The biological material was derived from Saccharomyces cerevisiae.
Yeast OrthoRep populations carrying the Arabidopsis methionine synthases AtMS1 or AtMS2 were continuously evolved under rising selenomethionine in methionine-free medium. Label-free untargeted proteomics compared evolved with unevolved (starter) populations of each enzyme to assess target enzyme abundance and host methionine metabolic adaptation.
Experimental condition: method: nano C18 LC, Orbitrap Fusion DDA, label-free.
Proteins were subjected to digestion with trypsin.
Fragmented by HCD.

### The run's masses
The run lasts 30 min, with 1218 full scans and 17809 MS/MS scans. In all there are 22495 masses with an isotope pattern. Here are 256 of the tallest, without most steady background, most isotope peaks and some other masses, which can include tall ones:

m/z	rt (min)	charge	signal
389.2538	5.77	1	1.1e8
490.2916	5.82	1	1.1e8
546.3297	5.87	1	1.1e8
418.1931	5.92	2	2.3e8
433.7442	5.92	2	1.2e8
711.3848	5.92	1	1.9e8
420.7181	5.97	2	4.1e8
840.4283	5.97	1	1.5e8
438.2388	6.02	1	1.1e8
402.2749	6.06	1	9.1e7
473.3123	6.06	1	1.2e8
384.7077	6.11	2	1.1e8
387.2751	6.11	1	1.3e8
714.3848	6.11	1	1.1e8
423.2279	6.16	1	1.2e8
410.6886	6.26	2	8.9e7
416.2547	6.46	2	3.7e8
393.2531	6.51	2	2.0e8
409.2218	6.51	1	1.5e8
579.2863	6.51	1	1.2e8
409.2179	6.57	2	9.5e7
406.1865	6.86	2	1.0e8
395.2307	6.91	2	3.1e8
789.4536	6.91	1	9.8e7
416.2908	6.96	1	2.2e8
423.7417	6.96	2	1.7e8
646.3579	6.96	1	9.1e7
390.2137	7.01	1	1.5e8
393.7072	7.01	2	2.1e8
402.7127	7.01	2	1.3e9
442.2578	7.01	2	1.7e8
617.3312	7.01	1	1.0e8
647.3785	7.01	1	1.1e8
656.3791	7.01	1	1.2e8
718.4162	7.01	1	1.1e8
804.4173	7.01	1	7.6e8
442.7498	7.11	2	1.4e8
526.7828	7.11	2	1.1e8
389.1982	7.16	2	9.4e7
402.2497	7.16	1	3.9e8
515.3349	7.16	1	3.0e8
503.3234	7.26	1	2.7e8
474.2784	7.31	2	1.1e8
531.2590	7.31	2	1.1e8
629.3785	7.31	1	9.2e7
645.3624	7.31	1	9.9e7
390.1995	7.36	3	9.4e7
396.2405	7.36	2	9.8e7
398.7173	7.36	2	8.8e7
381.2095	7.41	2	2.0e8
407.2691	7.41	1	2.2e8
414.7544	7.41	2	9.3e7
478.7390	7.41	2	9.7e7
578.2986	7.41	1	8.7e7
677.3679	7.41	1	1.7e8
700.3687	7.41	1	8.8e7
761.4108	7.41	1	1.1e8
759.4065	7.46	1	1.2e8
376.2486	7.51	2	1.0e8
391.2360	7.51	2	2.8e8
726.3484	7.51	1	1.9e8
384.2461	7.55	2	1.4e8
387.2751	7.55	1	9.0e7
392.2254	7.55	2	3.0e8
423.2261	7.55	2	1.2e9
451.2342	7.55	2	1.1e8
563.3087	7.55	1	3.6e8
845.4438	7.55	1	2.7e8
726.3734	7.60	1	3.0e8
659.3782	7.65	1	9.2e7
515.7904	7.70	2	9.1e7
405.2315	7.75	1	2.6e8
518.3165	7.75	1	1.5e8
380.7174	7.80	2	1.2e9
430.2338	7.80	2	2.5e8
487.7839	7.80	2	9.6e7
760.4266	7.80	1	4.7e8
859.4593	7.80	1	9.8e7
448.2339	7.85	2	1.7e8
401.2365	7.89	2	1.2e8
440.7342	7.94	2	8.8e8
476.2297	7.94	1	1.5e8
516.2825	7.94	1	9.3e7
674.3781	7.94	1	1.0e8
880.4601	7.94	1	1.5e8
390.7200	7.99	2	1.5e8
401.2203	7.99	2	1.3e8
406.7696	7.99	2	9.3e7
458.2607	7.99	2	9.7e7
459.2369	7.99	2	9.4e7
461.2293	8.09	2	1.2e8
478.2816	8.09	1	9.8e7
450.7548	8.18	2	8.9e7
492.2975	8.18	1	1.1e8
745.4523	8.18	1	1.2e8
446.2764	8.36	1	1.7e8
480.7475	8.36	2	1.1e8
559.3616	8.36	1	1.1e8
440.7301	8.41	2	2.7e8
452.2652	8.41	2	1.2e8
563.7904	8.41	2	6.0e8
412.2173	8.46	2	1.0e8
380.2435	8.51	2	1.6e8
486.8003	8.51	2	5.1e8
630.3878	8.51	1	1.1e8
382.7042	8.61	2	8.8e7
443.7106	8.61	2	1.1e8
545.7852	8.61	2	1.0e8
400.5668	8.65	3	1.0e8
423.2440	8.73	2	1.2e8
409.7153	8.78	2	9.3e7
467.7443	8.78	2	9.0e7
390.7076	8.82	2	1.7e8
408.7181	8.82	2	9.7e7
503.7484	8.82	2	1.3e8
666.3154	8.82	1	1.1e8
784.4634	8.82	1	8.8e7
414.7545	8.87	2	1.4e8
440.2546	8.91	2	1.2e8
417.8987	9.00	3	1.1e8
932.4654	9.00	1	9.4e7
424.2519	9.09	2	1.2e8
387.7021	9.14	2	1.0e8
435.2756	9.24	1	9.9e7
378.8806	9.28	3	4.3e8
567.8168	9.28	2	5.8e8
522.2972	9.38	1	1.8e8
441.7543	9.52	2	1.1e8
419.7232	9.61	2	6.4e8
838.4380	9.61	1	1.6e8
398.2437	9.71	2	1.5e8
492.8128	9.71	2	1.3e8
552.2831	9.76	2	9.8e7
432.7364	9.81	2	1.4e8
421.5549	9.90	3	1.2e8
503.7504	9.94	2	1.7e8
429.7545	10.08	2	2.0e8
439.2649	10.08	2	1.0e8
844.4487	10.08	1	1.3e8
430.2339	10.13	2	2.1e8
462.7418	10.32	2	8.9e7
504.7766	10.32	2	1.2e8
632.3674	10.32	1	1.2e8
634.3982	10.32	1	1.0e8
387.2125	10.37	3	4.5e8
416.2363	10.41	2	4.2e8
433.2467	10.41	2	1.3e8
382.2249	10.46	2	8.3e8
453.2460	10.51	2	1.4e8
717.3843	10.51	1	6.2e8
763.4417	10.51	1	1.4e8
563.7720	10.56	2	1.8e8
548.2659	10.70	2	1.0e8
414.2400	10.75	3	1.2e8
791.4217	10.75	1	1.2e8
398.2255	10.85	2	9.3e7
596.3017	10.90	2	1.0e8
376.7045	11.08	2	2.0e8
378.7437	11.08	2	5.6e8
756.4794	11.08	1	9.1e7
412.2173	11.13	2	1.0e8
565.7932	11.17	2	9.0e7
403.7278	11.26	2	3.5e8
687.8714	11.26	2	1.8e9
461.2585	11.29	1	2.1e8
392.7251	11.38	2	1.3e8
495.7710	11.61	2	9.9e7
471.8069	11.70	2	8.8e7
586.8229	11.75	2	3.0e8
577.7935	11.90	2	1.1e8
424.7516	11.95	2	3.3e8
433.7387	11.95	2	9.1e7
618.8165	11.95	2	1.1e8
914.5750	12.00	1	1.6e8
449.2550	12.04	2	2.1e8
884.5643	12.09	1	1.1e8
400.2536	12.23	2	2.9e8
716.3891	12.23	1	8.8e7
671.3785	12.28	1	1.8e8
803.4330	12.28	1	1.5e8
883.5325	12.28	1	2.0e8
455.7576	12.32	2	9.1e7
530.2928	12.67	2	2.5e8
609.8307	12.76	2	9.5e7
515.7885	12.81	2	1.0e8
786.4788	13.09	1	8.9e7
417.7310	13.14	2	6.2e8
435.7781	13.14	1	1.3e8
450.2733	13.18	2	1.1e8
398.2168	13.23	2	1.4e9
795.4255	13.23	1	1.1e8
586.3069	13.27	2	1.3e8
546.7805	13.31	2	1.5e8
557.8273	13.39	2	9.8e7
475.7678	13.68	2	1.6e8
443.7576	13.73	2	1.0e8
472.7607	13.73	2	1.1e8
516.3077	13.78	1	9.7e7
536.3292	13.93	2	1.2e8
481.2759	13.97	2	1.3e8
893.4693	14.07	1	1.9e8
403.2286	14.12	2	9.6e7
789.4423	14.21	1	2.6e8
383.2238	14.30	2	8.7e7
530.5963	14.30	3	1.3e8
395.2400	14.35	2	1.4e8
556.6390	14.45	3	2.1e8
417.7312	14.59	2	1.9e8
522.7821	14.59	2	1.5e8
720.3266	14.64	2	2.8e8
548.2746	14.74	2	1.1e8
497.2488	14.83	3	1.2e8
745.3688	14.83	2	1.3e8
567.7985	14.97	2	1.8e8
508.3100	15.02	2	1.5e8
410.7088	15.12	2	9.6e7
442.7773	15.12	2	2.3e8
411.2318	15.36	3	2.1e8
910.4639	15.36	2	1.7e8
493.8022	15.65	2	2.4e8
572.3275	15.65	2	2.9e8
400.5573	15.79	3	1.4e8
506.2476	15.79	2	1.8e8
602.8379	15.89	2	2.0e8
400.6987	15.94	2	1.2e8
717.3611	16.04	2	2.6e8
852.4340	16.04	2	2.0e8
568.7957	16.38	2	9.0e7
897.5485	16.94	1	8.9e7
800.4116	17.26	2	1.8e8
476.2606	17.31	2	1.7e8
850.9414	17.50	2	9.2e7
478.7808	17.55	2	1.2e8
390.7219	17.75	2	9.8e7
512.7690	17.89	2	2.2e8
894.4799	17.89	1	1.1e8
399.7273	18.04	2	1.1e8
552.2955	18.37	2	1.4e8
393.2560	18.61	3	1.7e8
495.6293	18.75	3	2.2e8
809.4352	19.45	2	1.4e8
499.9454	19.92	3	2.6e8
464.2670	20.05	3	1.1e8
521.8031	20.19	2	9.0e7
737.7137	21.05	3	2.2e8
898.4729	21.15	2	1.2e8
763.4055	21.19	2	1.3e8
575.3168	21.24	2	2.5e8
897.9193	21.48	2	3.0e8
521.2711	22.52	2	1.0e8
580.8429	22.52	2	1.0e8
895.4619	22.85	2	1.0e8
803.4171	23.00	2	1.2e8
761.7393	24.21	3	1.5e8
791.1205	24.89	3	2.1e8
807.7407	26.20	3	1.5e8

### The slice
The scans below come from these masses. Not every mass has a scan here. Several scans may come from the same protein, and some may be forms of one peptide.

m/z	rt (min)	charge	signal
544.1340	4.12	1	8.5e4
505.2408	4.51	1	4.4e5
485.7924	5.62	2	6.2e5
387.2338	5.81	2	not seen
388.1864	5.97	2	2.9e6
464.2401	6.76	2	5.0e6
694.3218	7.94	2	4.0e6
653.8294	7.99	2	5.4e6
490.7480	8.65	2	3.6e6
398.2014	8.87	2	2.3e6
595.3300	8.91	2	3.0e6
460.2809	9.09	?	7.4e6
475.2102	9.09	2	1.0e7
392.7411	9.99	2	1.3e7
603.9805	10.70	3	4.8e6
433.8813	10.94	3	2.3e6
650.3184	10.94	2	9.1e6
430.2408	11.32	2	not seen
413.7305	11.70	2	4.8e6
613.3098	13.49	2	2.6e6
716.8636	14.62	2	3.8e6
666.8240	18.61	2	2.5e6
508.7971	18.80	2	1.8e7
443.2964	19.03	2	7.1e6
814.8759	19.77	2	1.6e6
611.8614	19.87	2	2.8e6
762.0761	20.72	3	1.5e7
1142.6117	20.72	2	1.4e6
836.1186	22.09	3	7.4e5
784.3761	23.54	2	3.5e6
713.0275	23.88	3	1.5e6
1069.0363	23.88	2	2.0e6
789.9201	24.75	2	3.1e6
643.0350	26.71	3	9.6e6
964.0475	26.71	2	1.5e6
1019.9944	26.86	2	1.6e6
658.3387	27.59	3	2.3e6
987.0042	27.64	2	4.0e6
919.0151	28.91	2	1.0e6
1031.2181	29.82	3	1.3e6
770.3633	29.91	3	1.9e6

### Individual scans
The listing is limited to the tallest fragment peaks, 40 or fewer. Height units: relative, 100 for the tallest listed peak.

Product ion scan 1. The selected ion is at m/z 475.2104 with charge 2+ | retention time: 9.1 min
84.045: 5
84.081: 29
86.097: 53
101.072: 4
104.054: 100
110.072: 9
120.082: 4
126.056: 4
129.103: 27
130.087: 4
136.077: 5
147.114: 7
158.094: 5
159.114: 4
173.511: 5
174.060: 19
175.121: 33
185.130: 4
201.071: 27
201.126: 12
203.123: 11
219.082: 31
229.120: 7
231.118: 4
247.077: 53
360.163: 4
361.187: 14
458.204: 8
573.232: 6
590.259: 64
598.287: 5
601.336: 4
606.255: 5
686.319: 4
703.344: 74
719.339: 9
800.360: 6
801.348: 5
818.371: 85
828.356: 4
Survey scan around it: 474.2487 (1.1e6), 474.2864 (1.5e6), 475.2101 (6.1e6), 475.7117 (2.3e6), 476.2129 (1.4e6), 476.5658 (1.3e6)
Peak assignments:
175.121 → y1 +R
361.187 → y3 +GE
590.259 → y5 +DN
703.344 → y6 +L
818.371 → y7 +D
247.077 → b2 +MD
360.163 → b3 +L
158.094 → y1-NH3
458.204 → y4-NH3
573.232 → y5-NH3
686.319 → y6-NH3
800.360 → y7-H2O
801.348 → y7-NH3
219.082 → a2
201.126 → internal DL-CO
229.120 → internal DL
84.045 → E-H2O immonium
86.097 → L/I immonium
104.054 → M immonium
Proposed peptides:
* MDLDNGER [0.99]

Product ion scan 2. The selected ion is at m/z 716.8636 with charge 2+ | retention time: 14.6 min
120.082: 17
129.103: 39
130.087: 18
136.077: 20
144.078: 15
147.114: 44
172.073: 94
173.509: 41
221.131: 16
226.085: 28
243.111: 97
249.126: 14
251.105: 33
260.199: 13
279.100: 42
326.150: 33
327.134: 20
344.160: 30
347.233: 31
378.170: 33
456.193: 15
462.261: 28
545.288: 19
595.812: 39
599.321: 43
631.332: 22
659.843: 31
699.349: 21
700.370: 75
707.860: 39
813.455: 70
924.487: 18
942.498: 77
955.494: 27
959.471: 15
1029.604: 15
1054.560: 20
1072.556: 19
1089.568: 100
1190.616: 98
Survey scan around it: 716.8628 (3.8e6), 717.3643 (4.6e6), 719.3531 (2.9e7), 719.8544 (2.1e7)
Peak assignments:
147.114 → y1 +K
260.199 → y2 +L
347.233 → y3 +S
462.261 → y4 +D
599.321 → y5 +H
700.370 → y6 +T
813.455 → y7 +L
942.498 → y8 +E
1089.568 → y9 +F
545.288 → y9^2
1190.616 → y10 +T
595.812 → y10^2
631.332 → y11^2 +A
659.843 → y12^2 +G
172.073 → b2 +NG
243.111 → b3 +A
344.160 → b4 +T
129.103 → y1-H2O
130.087 → y1-NH3
924.487 → y8-H2O
226.085 → b3-NH3
326.150 → b4-H2O
327.134 → b4-NH3
144.078 → a2
707.860 → precursor-H2O^2
221.131 → internal TF-CO
249.126 → internal TF
378.170 → internal TFE
120.082 → F immonium
Proposed peptides:
* NGATFELTHDSLK [0.99]

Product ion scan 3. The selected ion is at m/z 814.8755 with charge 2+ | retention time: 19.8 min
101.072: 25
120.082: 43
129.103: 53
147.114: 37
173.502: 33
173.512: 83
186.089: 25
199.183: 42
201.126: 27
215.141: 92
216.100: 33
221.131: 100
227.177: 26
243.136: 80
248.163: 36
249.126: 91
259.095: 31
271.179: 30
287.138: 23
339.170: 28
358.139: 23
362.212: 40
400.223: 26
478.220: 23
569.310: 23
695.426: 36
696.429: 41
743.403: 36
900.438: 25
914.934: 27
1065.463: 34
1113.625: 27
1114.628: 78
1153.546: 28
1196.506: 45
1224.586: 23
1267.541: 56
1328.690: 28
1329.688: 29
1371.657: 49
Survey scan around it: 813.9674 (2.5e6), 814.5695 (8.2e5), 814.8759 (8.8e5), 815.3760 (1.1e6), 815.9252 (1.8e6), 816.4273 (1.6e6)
Peak assignments:
147.114 → y1 +K
248.163 → y2 +T
478.220 → y4 +DD
1065.463 → y9
1196.506 → y10 +M
1267.541 → y11 +A
249.126 → b2 +TF
362.212 → b3 +L
129.103 → y1-H2O
221.131 → a2
358.139 → internal NNE
120.082 → F immonium
Proposed peptides:
* TFLAMNNEMVDDTK [0.99]

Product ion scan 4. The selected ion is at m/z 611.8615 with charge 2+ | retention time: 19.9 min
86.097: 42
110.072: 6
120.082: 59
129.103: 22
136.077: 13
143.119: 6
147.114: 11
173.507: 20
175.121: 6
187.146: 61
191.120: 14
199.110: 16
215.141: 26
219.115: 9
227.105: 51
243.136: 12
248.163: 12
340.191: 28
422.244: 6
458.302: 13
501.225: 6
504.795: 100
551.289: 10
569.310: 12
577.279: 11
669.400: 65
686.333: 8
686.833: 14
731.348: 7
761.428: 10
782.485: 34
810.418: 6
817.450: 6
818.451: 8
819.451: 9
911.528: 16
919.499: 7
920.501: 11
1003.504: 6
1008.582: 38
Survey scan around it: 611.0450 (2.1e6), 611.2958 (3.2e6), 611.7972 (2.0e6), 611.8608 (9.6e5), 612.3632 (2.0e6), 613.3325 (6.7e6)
Peak assignments:
147.114 → y1 +K
248.163 → y2 +T
458.302 → y4 +PI
669.400 → y6 +PN
782.485 → y7 +L
911.528 → y8 +E
1008.582 → y9 +P
504.795 → y9^2
215.141 → b2 +TL
129.103 → y1-H2O
187.146 → a2
199.110 → internal PE-CO
227.105 → internal PE
243.136 → internal EL
340.191 → internal LPE
422.244 → internal LPNP
551.289 → internal PELPN
86.097 → L/I immonium
Proposed peptides:
* TLPELPNPITK [0.99]

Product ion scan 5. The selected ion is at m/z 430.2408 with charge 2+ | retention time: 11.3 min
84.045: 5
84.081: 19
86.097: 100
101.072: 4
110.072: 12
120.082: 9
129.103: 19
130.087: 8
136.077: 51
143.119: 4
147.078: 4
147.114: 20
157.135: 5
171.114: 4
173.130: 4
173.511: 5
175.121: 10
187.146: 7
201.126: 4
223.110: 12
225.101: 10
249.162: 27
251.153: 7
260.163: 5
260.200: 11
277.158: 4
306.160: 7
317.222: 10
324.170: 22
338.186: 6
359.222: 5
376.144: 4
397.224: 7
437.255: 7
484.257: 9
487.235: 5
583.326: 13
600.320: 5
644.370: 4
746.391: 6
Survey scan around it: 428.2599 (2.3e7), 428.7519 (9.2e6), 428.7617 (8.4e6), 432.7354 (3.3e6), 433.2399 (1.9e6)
Peak assignments:
147.078 → y1 +Q
260.163 → y2 +I
397.224 → y3 +H
484.257 → y4 +S
583.326 → y5 +V
746.391 → y6 +Y
277.158 → b2 +LY
600.320 → b5 +VSH
249.162 → a2
225.101 → internal SH
251.153 → internal HI
306.160 → internal VSH-H2O
324.170 → internal VSH
338.186 → internal SHI
437.255 → internal VSHI
487.235 → internal YVSH
84.045 → Q-NH3 immonium
86.097 → L/I immonium
101.072 → Q immonium
110.072 → H immonium
136.077 → Y immonium
Proposed peptides:
* LYVSHIQ [0.95]

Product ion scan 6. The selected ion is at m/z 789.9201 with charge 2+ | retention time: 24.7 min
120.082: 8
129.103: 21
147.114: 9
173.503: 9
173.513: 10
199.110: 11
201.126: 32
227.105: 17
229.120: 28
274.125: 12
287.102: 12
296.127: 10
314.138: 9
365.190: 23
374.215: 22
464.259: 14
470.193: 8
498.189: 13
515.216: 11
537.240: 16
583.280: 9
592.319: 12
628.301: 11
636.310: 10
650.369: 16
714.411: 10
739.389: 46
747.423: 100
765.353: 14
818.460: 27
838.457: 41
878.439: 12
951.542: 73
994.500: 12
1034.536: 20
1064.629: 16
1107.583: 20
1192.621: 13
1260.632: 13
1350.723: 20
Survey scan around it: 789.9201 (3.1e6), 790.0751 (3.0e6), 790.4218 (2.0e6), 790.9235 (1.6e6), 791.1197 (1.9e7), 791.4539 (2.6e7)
Peak assignments:
147.114 → y1 +K
365.190 → y3 +SM
464.259 → y4 +V
592.319 → y5 +Q
739.389 → y6 +F
838.457 → y7 +V
951.542 → y8 +L
1064.629 → y9 +I
1350.723 → y12 +DGN
229.120 → b2 +VE
515.216 → b5 +DGN
628.301 → b6 +I
129.103 → y1-H2O
498.189 → b5-NH3
201.126 → a2
287.102 → internal DGN
120.082 → F immonium
Proposed peptides:
* VEDGNILVFQVSMK [0.99]

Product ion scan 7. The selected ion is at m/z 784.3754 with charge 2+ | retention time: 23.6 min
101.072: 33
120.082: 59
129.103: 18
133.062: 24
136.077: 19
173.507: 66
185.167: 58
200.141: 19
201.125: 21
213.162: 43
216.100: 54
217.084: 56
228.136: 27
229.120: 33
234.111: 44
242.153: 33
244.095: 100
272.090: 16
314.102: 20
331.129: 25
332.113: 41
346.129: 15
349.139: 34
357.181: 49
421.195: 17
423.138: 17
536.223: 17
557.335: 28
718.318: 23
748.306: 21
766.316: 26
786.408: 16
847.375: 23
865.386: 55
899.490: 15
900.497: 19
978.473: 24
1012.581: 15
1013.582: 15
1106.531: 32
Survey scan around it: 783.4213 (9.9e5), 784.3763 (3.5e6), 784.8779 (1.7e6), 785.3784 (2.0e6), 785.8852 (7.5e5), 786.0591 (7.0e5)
Peak assignments:
234.111 → y2 +QS
349.139 → y3 +D
213.162 → b2 +IV
718.318 → b6
865.386 → b7 +F
978.473 → b8 +L
1106.531 → b9 +Q
216.100 → y2-H2O
217.084 → y2-NH3
331.129 → y3-H2O
332.113 → y3-NH3
847.375 → b7-H2O
185.167 → a2
201.125 → internal VT
229.120 → internal ID
242.153 → internal LQ
244.095 → internal DQ
346.129 → internal TED
357.181 → internal QID
421.195 → internal C(+57.02)FL
423.138 → internal DC(+57.02)F
536.223 → internal DC(+57.02)FL
101.072 → Q immonium
120.082 → F immonium
Proposed peptides:
* IVTEDC(+57.02)FLQIDQS [0.99]

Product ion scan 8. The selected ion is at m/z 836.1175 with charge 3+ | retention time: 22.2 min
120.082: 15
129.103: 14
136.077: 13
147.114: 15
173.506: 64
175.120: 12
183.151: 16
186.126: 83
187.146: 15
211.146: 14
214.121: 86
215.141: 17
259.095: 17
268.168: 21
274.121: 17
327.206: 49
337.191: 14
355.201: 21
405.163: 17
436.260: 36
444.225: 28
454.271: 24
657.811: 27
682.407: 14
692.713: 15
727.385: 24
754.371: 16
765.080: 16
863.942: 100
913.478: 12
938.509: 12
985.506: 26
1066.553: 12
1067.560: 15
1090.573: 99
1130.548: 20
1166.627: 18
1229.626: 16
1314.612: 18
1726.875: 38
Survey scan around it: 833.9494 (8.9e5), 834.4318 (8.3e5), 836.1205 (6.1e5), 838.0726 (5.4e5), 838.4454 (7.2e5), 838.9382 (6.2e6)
Peak assignments:
175.120 → y1 +R
444.225 → y4 +PGD
1130.548 → y10
1229.626 → y11 +V
1726.875 → y16
863.942 → y16^2
913.478 → y17^2 +V
985.506 → y19^2 +GS
1090.573 → y21^2 +PL
727.385 → y21^3
765.080 → y22^3 +L
214.121 → b2 +NV
327.206 → b3 +L
1166.627 → b23^2
186.126 → a2
183.151 → internal LP-CO
187.146 → internal TI-CO
211.146 → internal LP
215.141 → internal TI
259.095 → internal EE
268.168 → internal PLG
337.191 → internal EKP-H2O
355.201 → internal EKP
454.271 → internal PLGSV
Proposed peptides:
* NVLPLGSVPEGTIVSNVEEKPGDR [0.90]

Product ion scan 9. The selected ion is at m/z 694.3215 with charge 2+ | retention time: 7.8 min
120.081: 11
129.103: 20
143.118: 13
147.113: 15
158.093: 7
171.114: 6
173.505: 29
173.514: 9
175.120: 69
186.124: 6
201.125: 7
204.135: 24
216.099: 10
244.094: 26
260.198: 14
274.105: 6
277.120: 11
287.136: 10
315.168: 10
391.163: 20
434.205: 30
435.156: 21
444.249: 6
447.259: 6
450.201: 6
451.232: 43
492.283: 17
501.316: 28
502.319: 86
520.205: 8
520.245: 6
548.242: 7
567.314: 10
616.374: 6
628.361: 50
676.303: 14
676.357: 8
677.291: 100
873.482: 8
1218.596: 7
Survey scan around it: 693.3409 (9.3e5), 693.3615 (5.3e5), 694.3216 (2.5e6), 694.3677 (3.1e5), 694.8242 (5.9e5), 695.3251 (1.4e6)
Peak assignments: no assignments
Proposed peptides: unassigned

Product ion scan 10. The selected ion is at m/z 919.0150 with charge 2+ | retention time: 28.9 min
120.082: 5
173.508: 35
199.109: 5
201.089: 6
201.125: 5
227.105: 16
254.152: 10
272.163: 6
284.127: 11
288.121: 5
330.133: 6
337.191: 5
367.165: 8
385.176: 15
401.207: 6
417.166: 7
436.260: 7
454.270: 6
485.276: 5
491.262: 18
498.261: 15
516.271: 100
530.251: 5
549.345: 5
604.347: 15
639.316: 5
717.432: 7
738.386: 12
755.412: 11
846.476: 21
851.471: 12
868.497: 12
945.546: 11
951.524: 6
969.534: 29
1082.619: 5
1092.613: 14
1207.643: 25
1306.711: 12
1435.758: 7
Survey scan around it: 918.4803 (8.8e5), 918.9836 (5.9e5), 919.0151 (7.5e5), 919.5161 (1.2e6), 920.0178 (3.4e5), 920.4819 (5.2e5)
Peak assignments:
516.271 → y5
969.534 → y10
1082.619 → y11 +L
272.163 → b3 +ASL
485.276 → b5 +NV
755.412 → b8 +GNV
868.497 → b9 +L
401.207 → y4-H2O
498.261 → y5-H2O
951.524 → y10-H2O
254.152 → b3-H2O
639.316 → b7-NH3
738.386 → b8-NH3
851.471 → b9-NH3
199.109 → internal PE-CO
201.125 → internal SL
227.105 → internal PE
284.127 → internal PEG
288.121 → internal EGT
385.176 → internal PEGT
454.270 → internal PLGSV
Proposed peptides:
* ASLNVGNVLPLGSVPEGTI [0.90]

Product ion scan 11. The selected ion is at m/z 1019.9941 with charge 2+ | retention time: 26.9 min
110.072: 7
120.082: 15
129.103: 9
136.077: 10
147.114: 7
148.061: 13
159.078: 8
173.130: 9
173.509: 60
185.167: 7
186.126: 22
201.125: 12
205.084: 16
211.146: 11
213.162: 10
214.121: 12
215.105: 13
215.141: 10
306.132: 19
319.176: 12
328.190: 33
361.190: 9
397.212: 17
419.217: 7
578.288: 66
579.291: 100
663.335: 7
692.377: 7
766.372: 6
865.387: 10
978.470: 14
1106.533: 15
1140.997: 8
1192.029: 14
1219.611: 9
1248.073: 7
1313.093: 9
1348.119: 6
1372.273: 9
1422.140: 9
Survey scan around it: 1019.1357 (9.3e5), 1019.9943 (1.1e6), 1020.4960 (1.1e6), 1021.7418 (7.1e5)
Compared with scan 7, the neutral mass is about 471.24 Da heavier. The peaks in common include scan 7's b2, b7, b8 and b9.
Peak assignments:
148.061 → y1 +E
205.084 → y2 +G
306.132 → y3 +T
419.217 → y4 +I
213.162 → b2 +IV
865.387 → b7
978.470 → b8 +L
1106.533 → b9 +Q
1219.611 → b10 +I
185.167 → a2
120.082 → F immonium
Proposed peptides:
* IVTEDC(+57.02)FLQIDQSAITGE [0.99]

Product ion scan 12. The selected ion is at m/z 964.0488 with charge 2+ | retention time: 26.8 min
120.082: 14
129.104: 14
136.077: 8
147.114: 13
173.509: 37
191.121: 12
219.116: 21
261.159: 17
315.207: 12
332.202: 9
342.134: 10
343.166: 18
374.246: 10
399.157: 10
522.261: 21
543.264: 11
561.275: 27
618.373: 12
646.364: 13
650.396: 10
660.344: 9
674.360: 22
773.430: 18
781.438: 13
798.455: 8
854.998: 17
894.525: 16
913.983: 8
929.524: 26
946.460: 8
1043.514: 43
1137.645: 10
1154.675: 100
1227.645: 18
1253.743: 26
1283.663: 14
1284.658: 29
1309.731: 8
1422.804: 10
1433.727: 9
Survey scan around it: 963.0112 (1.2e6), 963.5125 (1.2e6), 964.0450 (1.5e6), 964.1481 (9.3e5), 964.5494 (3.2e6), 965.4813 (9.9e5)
Peak assignments:
147.114 → y1 +K
261.159 → y2 +N
374.246 → y3 +L
618.373 → y5 +LM
929.524 → y8 +PVD
1154.675 → y10 +PK
1253.743 → y11 +V
798.455 → y15^2
854.998 → y16^2 +L
219.116 → b2 +AF
332.202 → b3 +L
561.275 → b6 +GGD
674.360 → b7 +I
773.430 → b8 +V
1309.731 → b13
129.104 → y1-H2O
1137.645 → y10-NH3
543.264 → b6-H2O
646.364 → b13-H2O^2
191.121 → a2
343.166 → internal LGGD
650.396 → internal PKPVDL
120.082 → F immonium
Proposed peptides:
* AFLGGDIVPKPVDLMLNK [0.99]

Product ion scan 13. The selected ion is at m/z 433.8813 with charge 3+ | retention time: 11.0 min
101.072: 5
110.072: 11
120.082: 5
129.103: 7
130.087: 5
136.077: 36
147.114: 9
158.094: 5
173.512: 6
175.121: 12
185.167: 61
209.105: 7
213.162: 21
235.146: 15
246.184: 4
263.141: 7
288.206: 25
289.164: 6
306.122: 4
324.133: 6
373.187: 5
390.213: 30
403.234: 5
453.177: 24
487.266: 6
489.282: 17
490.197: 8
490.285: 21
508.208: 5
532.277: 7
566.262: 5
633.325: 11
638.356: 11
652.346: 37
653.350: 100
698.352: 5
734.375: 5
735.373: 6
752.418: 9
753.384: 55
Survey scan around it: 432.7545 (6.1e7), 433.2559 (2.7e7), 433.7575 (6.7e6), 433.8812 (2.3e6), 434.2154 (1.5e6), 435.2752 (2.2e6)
Peak assignments:
175.121 → y1 +R
288.206 → y2 +L
403.234 → y3 +D
532.277 → y4 +E
633.325 → y5 +T
734.375 → y6 +T
209.105 → b2 +HA
324.133 → b3 +D
453.177 → b4 +E
566.262 → b5 +I
158.094 → y1-NH3
306.122 → b3-H2O
110.072 → H immonium
Proposed peptides:
* HADEITTEDLR [0.99]

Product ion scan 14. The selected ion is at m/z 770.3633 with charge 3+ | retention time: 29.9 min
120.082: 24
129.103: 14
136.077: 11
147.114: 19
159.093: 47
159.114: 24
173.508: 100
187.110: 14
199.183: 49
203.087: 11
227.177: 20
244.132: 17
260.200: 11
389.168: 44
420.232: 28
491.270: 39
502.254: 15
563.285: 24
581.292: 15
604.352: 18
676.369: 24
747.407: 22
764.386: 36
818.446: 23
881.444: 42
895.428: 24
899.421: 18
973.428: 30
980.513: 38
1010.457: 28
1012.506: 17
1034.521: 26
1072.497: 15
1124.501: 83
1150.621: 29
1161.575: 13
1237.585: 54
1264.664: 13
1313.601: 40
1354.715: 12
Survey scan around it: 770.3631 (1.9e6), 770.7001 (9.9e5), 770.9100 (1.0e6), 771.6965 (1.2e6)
Peak assignments:
147.114 → y1 +K
260.200 → y2 +L
420.232 → y3 +C(+57.02)
491.270 → y4 +A
604.352 → y5 +I
764.386 → y6 +C(+57.02)
895.428 → y7 +M
1010.457 → y8 +D
1124.501 → y9 +N
1237.585 → y10 +I
203.087 → b2 +MA
389.168 → b3 +W
502.254 → b4 +I
973.428 → b9
1072.497 → b10 +V
129.103 → y1-H2O
159.093 → W immonium
Proposed peptides:
* MAWIGDANNVINDMC(+57.02)IAC(+57.02)LK [0.99]

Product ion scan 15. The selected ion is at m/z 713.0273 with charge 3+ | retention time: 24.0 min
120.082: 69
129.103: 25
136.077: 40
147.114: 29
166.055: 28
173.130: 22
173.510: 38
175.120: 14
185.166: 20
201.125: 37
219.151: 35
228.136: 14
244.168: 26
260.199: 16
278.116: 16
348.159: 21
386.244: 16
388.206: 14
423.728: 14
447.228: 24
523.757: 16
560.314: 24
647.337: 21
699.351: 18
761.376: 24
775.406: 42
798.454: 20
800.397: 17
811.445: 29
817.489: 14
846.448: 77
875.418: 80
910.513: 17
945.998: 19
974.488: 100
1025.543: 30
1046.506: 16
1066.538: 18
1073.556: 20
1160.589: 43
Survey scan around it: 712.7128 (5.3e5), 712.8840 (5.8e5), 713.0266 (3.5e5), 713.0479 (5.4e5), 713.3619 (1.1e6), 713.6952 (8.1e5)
Peak assignments:
147.114 → y1 +K
260.199 → y2 +L
761.376 → y6
875.418 → y7 +N
974.488 → y8 +V
1073.556 → y9 +V
1160.589 → y10 +S
348.159 → b3 +PSY
447.228 → b4 +V
560.314 → b5 +L
775.406 → b8 +SGA
846.448 → b9 +A
129.103 → y1-H2O
1046.506 → b11-H2O
173.130 → internal LS-CO
201.125 → internal LS
136.077 → Y immonium
Proposed peptides:
* PSYVLSGAAMSVVNNEEELK [0.99]

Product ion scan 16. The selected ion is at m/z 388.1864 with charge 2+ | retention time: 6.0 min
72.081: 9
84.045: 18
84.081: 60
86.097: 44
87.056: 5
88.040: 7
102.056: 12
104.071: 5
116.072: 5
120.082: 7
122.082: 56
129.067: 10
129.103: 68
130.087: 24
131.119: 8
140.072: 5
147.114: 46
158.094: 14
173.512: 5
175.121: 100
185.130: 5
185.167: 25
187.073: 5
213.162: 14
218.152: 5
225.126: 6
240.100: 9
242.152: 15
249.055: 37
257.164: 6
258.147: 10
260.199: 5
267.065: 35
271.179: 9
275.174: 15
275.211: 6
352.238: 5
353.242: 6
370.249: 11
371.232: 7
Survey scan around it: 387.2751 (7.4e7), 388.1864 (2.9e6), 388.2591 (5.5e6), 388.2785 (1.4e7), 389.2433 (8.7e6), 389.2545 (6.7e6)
Peak assignments:
147.114 → y1 +K
129.103 → y1-H2O
130.087 → y1-NH3
87.056 → a1
158.094 → a2
72.081 → V immonium
84.081 → K-NH3 immonium
88.040 → D immonium
Proposed peptides:
* NADNVDK [0.60]

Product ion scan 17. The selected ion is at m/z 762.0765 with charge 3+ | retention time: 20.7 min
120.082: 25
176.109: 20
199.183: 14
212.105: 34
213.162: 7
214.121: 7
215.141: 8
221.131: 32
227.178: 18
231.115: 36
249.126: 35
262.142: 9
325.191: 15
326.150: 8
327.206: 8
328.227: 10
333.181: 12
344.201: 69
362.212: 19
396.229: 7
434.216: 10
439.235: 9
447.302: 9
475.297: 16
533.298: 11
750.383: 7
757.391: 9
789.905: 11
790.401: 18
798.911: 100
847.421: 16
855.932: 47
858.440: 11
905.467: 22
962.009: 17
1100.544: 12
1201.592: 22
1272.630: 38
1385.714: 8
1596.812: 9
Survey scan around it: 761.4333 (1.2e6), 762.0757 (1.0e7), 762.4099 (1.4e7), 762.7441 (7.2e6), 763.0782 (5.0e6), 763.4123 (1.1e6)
Peak assignments:
262.142 → y2 +DK
333.181 → y3 +A
533.298 → y5 +SL
757.391 → y7 +SH
858.440 → y8 +T
1100.544 → y10 +NQ
1201.592 → y11 +T
1272.630 → y12 +A
1385.714 → y13 +I
750.383 → y14^2 +N
1596.812 → y15 +P
798.911 → y15^2
855.932 → y16^2 +N
905.467 → y17^2 +V
962.009 → y18^2 +L
249.126 → b2 +FT
362.212 → b3 +I
475.297 → b4 +L
789.905 → y15-H2O^2
790.401 → y15-NH3^2
847.421 → y16-NH3^2
231.115 → b2-H2O
344.201 → b3-H2O
221.131 → a2
447.302 → a4
199.183 → internal IL-CO
212.105 → internal NP
213.162 → internal LV
214.121 → internal VN
215.141 → internal TI
227.178 → internal IL
325.191 → internal PNI
326.150 → internal NPN
327.206 → internal LVN
328.227 → internal TIL
396.229 → internal PNIA
439.235 → internal NPNI
120.082 → F immonium
Proposed peptides:
* FTILVNPNIATNQTSHSLADK [0.99]

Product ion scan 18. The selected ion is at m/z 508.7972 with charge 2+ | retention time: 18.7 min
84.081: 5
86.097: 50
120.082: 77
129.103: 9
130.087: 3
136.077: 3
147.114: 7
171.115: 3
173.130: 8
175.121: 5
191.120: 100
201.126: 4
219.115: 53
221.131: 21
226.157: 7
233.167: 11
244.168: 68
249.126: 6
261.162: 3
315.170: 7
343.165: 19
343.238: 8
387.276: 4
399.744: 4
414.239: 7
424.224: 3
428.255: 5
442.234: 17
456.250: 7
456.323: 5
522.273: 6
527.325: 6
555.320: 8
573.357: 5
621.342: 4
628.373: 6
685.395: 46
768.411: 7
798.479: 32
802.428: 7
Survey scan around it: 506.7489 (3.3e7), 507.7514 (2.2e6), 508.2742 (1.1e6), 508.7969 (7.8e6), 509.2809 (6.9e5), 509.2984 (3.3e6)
Against scan 12, this peptide measures about 910.50 Da lighter. Shared peaks include that scan's b2 and y1. Moved by the same mass, divided by the ion's charge: that scan's y10 to 244.168 (y2 here), y11 to 343.238 (y3 here), y16^2 to 399.744 (y8^2 here).
Peak assignments:
147.114 → y1 +K
244.168 → y2 +P
343.238 → y3 +V
456.323 → y4 +I
628.373 → y6 +GD
685.395 → y7 +G
798.479 → y8 +L
399.744 → y8^2
219.115 → b2 +AF
129.103 → y1-H2O
130.087 → y1-NH3
226.157 → y2-H2O
191.120 → a2
171.115 → internal LG
233.167 → internal FL-CO
261.162 → internal FL
343.165 → internal LGGD
84.081 → K-NH3 immonium
86.097 → L/I immonium
120.082 → F immonium
Proposed peptides:
* AFLGGDIVPK [0.99]

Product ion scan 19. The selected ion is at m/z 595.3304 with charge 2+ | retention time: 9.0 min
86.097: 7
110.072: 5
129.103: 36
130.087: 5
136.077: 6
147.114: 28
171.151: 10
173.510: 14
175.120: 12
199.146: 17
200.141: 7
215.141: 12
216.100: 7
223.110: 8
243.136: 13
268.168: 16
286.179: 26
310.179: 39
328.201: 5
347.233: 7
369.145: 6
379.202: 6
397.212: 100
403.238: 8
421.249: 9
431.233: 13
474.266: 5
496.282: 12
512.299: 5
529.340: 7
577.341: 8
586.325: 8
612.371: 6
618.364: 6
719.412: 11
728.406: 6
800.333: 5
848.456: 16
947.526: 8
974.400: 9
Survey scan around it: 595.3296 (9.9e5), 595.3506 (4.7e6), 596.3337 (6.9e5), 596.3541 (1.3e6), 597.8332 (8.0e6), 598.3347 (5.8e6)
Peak assignments:
147.114 → y1 +K
618.364 → y5
719.412 → y6 +T
848.456 → y7 +E
947.526 → y8 +V
474.266 → y8^2
243.136 → b2 +EL
129.103 → y1-H2O
130.087 → y1-NH3
215.141 → a2
586.325 → precursor-H2O^2
86.097 → L/I immonium
Proposed peptides:
* ELVETSEVRK [0.99]

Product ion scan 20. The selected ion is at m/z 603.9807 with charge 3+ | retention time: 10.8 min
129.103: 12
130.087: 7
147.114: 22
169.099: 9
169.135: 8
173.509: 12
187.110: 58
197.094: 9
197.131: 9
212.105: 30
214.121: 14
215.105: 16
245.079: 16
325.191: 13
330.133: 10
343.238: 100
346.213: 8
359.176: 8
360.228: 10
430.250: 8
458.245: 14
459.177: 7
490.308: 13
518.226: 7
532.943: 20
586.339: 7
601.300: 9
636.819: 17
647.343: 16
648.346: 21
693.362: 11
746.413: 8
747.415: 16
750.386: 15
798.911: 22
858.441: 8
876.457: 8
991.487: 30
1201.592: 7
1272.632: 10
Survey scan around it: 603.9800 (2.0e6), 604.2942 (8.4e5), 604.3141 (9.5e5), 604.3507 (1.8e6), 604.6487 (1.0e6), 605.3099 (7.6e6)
Compared with scan 17, the neutral mass is about 474.29 Da lighter. Shared peaks include that scan's y8, y11, y12, y14^2 and y15^2.
Peak assignments:
147.114 → y1 +K
858.441 → y8
1201.592 → y11 +TNQ
601.300 → y11^2
1272.632 → y12 +A
636.819 → y12^2
693.362 → y13^2 +I
750.386 → y14^2 +N
798.911 → y15^2 +P
532.943 → y15^3
214.121 → b2 +VN
129.103 → y1-H2O
130.087 → y1-NH3
197.094 → b2-NH3
325.191 → internal PNI
Proposed peptides:
* VNPNIATNQTSHSLADK [0.90]

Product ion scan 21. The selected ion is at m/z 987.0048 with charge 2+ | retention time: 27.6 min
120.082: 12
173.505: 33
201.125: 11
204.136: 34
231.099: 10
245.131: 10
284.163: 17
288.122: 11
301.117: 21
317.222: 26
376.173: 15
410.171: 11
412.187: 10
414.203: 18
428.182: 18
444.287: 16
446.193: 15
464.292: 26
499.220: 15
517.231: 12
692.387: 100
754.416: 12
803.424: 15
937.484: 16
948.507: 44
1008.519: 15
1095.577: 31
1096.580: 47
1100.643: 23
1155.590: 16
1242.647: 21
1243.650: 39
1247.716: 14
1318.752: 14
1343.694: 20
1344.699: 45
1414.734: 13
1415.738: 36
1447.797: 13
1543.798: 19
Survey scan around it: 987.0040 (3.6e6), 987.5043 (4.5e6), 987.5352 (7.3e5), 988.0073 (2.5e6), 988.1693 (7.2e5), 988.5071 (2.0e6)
Peak assignments:
204.136 → y2 +GK
317.222 → y3 +L
464.292 → y4 +F
692.387 → y6 +PM
948.507 → y9 +GAQ
1095.577 → y10 +F
1242.647 → y11 +F
1343.694 → y12 +T
1414.734 → y13 +A
201.125 → b2 +IS
803.424 → y7-NH3
284.163 → b3-H2O
231.099 → internal TE
288.122 → internal TEG
376.173 → internal PMF
120.082 → F immonium
Proposed peptides:
* ISTEGAATFFGAQPMFLGK [0.99]

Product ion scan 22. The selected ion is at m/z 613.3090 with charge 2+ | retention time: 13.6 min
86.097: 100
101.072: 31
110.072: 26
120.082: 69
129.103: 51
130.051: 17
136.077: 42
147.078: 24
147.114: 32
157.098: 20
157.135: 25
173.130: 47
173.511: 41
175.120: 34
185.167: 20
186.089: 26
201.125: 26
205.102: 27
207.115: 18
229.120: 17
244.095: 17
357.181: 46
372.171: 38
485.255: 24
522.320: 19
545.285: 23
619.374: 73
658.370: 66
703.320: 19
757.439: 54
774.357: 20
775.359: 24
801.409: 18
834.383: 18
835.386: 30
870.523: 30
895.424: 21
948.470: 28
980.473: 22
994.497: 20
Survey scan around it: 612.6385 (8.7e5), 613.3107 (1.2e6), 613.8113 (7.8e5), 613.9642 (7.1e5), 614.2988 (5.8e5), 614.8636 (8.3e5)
Peak assignments:
147.078 → y1 +Q
980.473 → b9
130.051 → y1-NH3
229.120 → y2-NH3
86.097 → L/I immonium
101.072 → Q immonium
110.072 → H immonium
Proposed peptides:
* HLGVIGEC(+57.02)NVQ [0.40]
* SRSGPM(+15.99)AASFAK [0.25]

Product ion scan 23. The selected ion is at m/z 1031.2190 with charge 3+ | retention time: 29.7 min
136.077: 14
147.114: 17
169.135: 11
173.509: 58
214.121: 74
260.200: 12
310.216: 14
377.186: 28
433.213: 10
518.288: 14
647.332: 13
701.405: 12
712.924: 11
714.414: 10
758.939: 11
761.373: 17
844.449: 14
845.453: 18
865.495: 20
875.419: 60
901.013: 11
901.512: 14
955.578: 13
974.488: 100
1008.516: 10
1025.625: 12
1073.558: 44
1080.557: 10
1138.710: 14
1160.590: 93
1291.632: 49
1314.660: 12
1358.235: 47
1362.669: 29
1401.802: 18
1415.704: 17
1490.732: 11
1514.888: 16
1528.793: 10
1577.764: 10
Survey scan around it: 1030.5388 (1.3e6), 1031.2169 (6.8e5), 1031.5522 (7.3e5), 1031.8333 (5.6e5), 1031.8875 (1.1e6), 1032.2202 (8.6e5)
Relative to scan 15, the neutral mass is about 954.58 Da heavier. Shared peaks include scan 15's y1, y2, y6, y7, y8, y9 and y10. Moved by the same mass: that scan's b4 to 1401.802 (b12 here), b5 to 1514.888 (b13 here).
Peak assignments:
147.114 → y1 +K
260.200 → y2 +L
518.288 → y4 +EE
647.332 → y5 +E
761.373 → y6 +N
875.419 → y7 +N
974.488 → y8 +V
1073.558 → y9 +V
1160.590 → y10 +S
1291.632 → y11 +M
1362.669 → y12 +A
1490.732 → y14 +GA
1577.764 → y15 +S
1358.235 → y25^2
214.121 → b2 +VN
377.186 → b3 +Y
955.578 → b8
1401.802 → b12
701.405 → b12^2
1514.888 → b13 +L
865.495 → b16^2 +SGA
901.013 → b17^2 +A
1415.704 → y13-H2O
310.216 → internal PVL
136.077 → Y immonium
901.512 → b17^2 M+1
Proposed peptides:
* VNYPVLIRPSYVLSGAAMSVVNNEEELK [0.99]

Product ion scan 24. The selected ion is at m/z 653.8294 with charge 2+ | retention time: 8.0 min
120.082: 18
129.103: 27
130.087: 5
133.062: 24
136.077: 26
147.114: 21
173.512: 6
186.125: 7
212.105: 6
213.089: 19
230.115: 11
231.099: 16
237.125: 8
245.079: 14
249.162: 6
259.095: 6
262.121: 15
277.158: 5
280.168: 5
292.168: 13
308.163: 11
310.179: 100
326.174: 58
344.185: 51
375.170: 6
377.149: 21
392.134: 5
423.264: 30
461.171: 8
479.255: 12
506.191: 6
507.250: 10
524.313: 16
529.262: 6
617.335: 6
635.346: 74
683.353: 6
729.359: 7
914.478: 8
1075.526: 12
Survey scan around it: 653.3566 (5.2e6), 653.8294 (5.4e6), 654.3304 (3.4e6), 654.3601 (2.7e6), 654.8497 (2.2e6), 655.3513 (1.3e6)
Peak assignments:
133.062 → y1 +N
729.359 → y7
914.478 → y9 +GK
230.115 → b3 +GAT
1075.526 → b11
212.105 → b3-H2O
375.170 → b4-H2O
529.262 → b11-H2O^2
136.077 → Y immonium
Proposed peptides:
* GATYGKPTNQGVN [0.90]

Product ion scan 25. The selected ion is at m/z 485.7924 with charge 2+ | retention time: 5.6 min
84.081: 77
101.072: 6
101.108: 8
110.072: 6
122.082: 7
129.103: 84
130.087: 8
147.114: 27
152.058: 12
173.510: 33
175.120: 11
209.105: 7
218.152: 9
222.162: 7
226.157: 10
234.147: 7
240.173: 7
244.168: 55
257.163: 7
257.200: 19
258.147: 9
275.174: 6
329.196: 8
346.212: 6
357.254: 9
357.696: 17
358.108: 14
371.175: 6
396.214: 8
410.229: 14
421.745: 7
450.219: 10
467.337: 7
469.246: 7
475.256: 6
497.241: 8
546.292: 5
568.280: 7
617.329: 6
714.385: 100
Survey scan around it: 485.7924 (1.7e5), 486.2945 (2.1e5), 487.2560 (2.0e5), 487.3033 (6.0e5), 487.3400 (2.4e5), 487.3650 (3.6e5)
Peak assignments:
147.114 → y1 +K
218.152 → y2 +A
346.212 → y4 +GA
475.256 → y5 +E
546.292 → y6 +A
617.329 → y7 +A
714.385 → y8 +P
357.696 → y8^2
421.745 → y9^2 +K
257.200 → b2 +KK
129.103 → y1-H2O
130.087 → y1-NH3
240.173 → b2-NH3
101.108 → a1
497.241 → internal PAAEGA
84.081 → K-NH3 immonium
Proposed peptides:
* KKPAAEGAAK [0.99]

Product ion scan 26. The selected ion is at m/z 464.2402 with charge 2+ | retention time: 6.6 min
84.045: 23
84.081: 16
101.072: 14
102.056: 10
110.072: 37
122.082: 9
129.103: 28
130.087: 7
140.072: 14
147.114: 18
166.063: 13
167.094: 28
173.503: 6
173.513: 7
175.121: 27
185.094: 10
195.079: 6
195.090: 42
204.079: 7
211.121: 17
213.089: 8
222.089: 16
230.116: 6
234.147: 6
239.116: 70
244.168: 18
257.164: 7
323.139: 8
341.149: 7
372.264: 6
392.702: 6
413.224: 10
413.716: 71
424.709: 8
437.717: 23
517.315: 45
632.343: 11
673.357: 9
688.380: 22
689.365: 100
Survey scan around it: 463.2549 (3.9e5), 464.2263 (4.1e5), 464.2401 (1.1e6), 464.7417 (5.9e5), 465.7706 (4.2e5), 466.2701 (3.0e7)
Peak assignments:
175.121 → y1 +R
517.315 → y5
632.343 → y6 +N(+0.98)
689.365 → y7 +G
413.716 → y8^2 +H
239.116 → b2 +TH
257.164 → y2-NH3
211.121 → a2
167.094 → internal HG-CO
195.090 → internal HG
110.072 → H immonium
Proposed peptides:
* THGN(+0.98)SGVVR [0.99]

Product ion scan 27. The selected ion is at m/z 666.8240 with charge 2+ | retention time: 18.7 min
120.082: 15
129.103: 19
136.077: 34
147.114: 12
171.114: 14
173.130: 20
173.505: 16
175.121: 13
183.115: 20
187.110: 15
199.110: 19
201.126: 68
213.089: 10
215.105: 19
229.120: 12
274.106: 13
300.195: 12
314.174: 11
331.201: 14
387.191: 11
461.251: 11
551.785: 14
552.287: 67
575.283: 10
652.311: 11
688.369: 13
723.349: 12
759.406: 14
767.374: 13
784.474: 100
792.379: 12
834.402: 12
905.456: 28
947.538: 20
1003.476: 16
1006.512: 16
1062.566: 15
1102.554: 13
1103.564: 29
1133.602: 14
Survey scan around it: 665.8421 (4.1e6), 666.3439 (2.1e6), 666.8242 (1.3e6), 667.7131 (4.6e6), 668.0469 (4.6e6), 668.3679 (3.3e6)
Peak assignments:
175.121 → y1 +R
575.283 → y5
688.369 → y6 +L
759.406 → y7 +A
1003.476 → y9 +DE
1102.554 → y10 +V
213.089 → b2-H2O
Proposed peptides:
* ETVDEALEAAER [0.90]

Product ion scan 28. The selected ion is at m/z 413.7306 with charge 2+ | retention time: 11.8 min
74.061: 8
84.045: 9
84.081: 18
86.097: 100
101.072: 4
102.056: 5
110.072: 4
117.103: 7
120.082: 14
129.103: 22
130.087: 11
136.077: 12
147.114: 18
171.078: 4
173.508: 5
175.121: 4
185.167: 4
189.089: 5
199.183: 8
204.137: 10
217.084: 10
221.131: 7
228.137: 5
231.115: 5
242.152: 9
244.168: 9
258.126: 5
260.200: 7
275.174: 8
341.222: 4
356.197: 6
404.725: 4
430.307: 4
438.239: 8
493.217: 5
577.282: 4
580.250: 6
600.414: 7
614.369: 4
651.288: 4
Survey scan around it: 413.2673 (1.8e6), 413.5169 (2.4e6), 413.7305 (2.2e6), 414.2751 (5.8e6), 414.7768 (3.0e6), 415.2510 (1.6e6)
Peak assignments:
147.114 → y1 +K
204.137 → y2 +G
275.174 → y3 +A
438.239 → y4 +Y
129.103 → y1-H2O
130.087 → y1-NH3
258.126 → b2-H2O
101.072 → a1
404.725 → precursor-H2O^2
84.045 → Q-NH3 immonium
84.081 → K-NH3 immonium
86.097 → L/I immonium
120.082 → F immonium
136.077 → Y immonium
Proposed peptides:
* QFIYAGK [0.95]

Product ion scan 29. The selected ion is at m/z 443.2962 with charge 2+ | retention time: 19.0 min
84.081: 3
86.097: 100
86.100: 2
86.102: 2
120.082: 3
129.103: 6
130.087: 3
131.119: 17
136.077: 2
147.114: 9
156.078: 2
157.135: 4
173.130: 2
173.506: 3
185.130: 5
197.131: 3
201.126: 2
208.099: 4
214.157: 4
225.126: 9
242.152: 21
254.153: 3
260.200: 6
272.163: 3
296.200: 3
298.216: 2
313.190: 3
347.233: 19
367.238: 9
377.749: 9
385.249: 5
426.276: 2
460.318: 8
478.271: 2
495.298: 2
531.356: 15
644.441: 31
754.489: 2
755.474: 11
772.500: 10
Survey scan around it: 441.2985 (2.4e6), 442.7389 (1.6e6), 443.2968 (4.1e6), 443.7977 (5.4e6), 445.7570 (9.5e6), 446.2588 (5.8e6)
Peak assignments:
147.114 → y1 +K
260.200 → y2 +L
347.233 → y3 +S
460.318 → y4 +I
531.356 → y5 +A
644.441 → y6 +I
772.500 → y7 +Q
242.152 → b2 +IQ
426.276 → b4 +IA
129.103 → y1-H2O
130.087 → y1-NH3
754.489 → y7-H2O
755.474 → y7-NH3
377.749 → y7-H2O^2
225.126 → b2-NH3
214.157 → a2
157.135 → internal IA-CO
173.130 → internal IS-CO
185.130 → internal IA
201.126 → internal IS
254.153 → internal AIS-H2O
272.163 → internal AIS
298.216 → internal IAI
313.190 → internal QIA
385.249 → internal IAIS
84.081 → K-NH3 immonium
86.097 → L/I immonium
Proposed peptides:
* IQIAISLK [0.99]

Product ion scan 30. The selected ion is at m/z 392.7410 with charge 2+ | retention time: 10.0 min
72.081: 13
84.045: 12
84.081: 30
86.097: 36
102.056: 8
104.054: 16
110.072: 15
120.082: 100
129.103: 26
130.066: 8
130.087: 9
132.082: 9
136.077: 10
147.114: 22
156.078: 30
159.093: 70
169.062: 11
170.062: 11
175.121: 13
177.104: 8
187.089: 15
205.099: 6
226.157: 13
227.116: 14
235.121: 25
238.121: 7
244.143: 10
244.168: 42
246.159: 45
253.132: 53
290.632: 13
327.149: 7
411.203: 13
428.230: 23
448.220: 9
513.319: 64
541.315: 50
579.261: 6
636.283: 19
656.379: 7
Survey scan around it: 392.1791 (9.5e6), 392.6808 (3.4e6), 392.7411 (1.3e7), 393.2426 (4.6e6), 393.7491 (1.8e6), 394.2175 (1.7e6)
Peak assignments:
147.114 → y1 +K
244.168 → y2 +P
244.143 → b2 +SR
428.230 → b4 +PS
541.315 → b5 +L
129.103 → y1-H2O
130.087 → y1-NH3
226.157 → y2-H2O
227.116 → b2-NH3
411.203 → b4-NH3
513.319 → a5
84.081 → K-NH3 immonium
86.097 → L/I immonium
Proposed peptides:
* SRPSLPK [0.95]

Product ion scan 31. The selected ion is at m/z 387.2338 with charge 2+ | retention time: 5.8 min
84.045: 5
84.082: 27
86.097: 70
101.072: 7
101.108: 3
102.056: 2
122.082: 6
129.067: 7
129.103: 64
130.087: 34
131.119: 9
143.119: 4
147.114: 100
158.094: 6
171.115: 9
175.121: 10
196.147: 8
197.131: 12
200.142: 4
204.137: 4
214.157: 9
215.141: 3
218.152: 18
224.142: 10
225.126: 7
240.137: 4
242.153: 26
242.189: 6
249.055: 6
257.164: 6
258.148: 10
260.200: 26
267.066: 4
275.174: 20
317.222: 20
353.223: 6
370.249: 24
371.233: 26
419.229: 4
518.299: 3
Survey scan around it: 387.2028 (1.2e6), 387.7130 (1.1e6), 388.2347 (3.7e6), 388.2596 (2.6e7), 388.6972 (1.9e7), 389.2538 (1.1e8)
Peak assignments: no assignments
Proposed peptides: no confident match

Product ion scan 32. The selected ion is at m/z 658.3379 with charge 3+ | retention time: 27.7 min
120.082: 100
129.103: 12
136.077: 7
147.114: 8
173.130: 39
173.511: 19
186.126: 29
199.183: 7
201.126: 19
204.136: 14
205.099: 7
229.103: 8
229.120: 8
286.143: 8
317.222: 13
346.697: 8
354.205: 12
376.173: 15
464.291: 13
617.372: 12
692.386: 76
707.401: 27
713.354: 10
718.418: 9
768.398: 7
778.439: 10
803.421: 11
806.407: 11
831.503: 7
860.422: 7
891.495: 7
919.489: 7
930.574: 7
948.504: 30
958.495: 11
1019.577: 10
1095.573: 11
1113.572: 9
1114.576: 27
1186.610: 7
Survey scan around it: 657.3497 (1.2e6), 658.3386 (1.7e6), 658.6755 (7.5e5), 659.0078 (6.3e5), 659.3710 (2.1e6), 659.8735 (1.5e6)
The same neutral mass as scan 21, in a different charge state and at about the same time. The peaks in common include that scan's b2, y2, y3, y4, y6, y9 and y10.
Peak assignments:
147.114 → y1 +K
204.136 → y2 +G
317.222 → y3 +L
464.291 → y4 +F
692.386 → y6 +PM
346.697 → y6^2
948.504 → y9 +GAQ
1095.573 → y10 +F
201.126 → b2 +IS
129.103 → y1-H2O
186.126 → y2-H2O
803.421 → y7-NH3
713.354 → b8-H2O
860.422 → b9-H2O
173.130 → a2
205.099 → internal FG
229.103 → internal PM
376.173 → internal PMF
120.082 → F immonium
Proposed peptides:
* ISTEGAATFFGAQPMFLGK [0.90]

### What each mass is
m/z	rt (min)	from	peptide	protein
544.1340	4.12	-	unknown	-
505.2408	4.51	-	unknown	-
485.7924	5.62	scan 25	KKPAAEGAAK	TMA22
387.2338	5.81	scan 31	unknown	-
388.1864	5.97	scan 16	NADNVDK (uncertain)	FAS2, if the peptide is right
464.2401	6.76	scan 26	THGN(+0.98)SGVVR	RPL33A (or a close relative)
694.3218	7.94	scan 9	unknown	-
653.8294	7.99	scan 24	GATYGKPTNQGVN	RPL15A (or a close relative)
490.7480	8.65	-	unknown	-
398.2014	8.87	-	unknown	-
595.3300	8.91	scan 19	ELVETSEVRK	FAS2
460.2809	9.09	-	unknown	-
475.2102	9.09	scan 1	MDLDNGER	FAS2
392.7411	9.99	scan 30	SRPSLPK	RPL35A
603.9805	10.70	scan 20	VNPNIATNQTSHSLADK	CPA2
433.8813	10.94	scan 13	HADEITTEDLR	SAM1
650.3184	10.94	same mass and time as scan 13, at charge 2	HADEITTEDLR	SAM1
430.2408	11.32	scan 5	LYVSHIQ	RPL17A (or a close relative)
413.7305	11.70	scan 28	QFIYAGK	RPL2B
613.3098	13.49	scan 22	HLGVIGEC(+57.02)NVQ (only a guess)	CPA2, if the peptide is right
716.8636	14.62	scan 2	NGATFELTHDSLK	ARG3
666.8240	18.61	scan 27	ETVDEALEAAER	CPA2
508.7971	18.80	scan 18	AFLGGDIVPK	CPA2
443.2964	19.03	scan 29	IQIAISLK	HIS3
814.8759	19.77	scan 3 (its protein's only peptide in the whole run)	TFLAMNNEMVDDTK	DIM1 (rests on one peptide)
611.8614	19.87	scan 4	TLPELPNPITK	CPA2
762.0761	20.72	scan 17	FTILVNPNIATNQTSHSLADK	CPA2
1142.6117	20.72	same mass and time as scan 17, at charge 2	FTILVNPNIATNQTSHSLADK	CPA2
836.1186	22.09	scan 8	NVLPLGSVPEGTIVSNVEEKPGDR	RPL2B
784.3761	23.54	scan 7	IVTEDC(+57.02)FLQIDQS	PMA1 (or a close relative)
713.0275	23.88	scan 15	PSYVLSGAAMSVVNNEEELK	CPA2
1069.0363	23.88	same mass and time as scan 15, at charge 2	PSYVLSGAAMSVVNNEEELK	CPA2
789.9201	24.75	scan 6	VEDGNILVFQVSMK	RPL25
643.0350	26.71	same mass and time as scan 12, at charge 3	AFLGGDIVPKPVDLMLNK	CPA2
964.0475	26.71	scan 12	AFLGGDIVPKPVDLMLNK	CPA2
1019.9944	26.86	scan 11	IVTEDC(+57.02)FLQIDQSAITGE	PMA1 (or a close relative)
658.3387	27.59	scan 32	ISTEGAATFFGAQPMFLGK	ARG3
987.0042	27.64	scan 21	ISTEGAATFFGAQPMFLGK	ARG3
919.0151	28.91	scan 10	ASLNVGNVLPLGSVPEGTI	RPL2B
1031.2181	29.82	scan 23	VNYPVLIRPSYVLSGAAMSVVNNEEELK	CPA2
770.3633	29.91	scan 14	MAWIGDANNVINDMC(+57.02)IAC(+57.02)LK	ARG3

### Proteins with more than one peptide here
- Scans 1 and 19: 2 peptides of Fatty acid synthase subunit alpha (FAS2, P19097). These scans cover residues 352-359 and 946-955 of its 1887 residues. Scan 16 may belong here too.
- Scans 2, 14, 21 and 32: 3 peptides of Ornithine carbamoyltransferase (ARG3, P05150). These scans cover residues 72-90, 177-196 and 226-238 of its 338 residues.
- Scans 4, 12, 15, 17, 18, 20, 23 and 27: 8 peptides of Carbamoyl phosphate synthase arginine-specific large chain (CPA2, P03965). These scans cover residues 64-84, 171-182, 349-359, 727-754 and 888-905 of its 1118 residues. Scan 22 may belong here too.
- Scans 7 and 11: 2 peptides of Plasma membrane ATPase 1 (PMA1, P05030). These scans cover residues 216-233 of its 918 residues. Each could also come from a close relative.
- Scans 8, 10 and 28: 3 peptides of Large ribosomal subunit protein uL2B (RPL2B, P0CX46). These scans cover residues 86-92 and 94-123 of its 254 residues.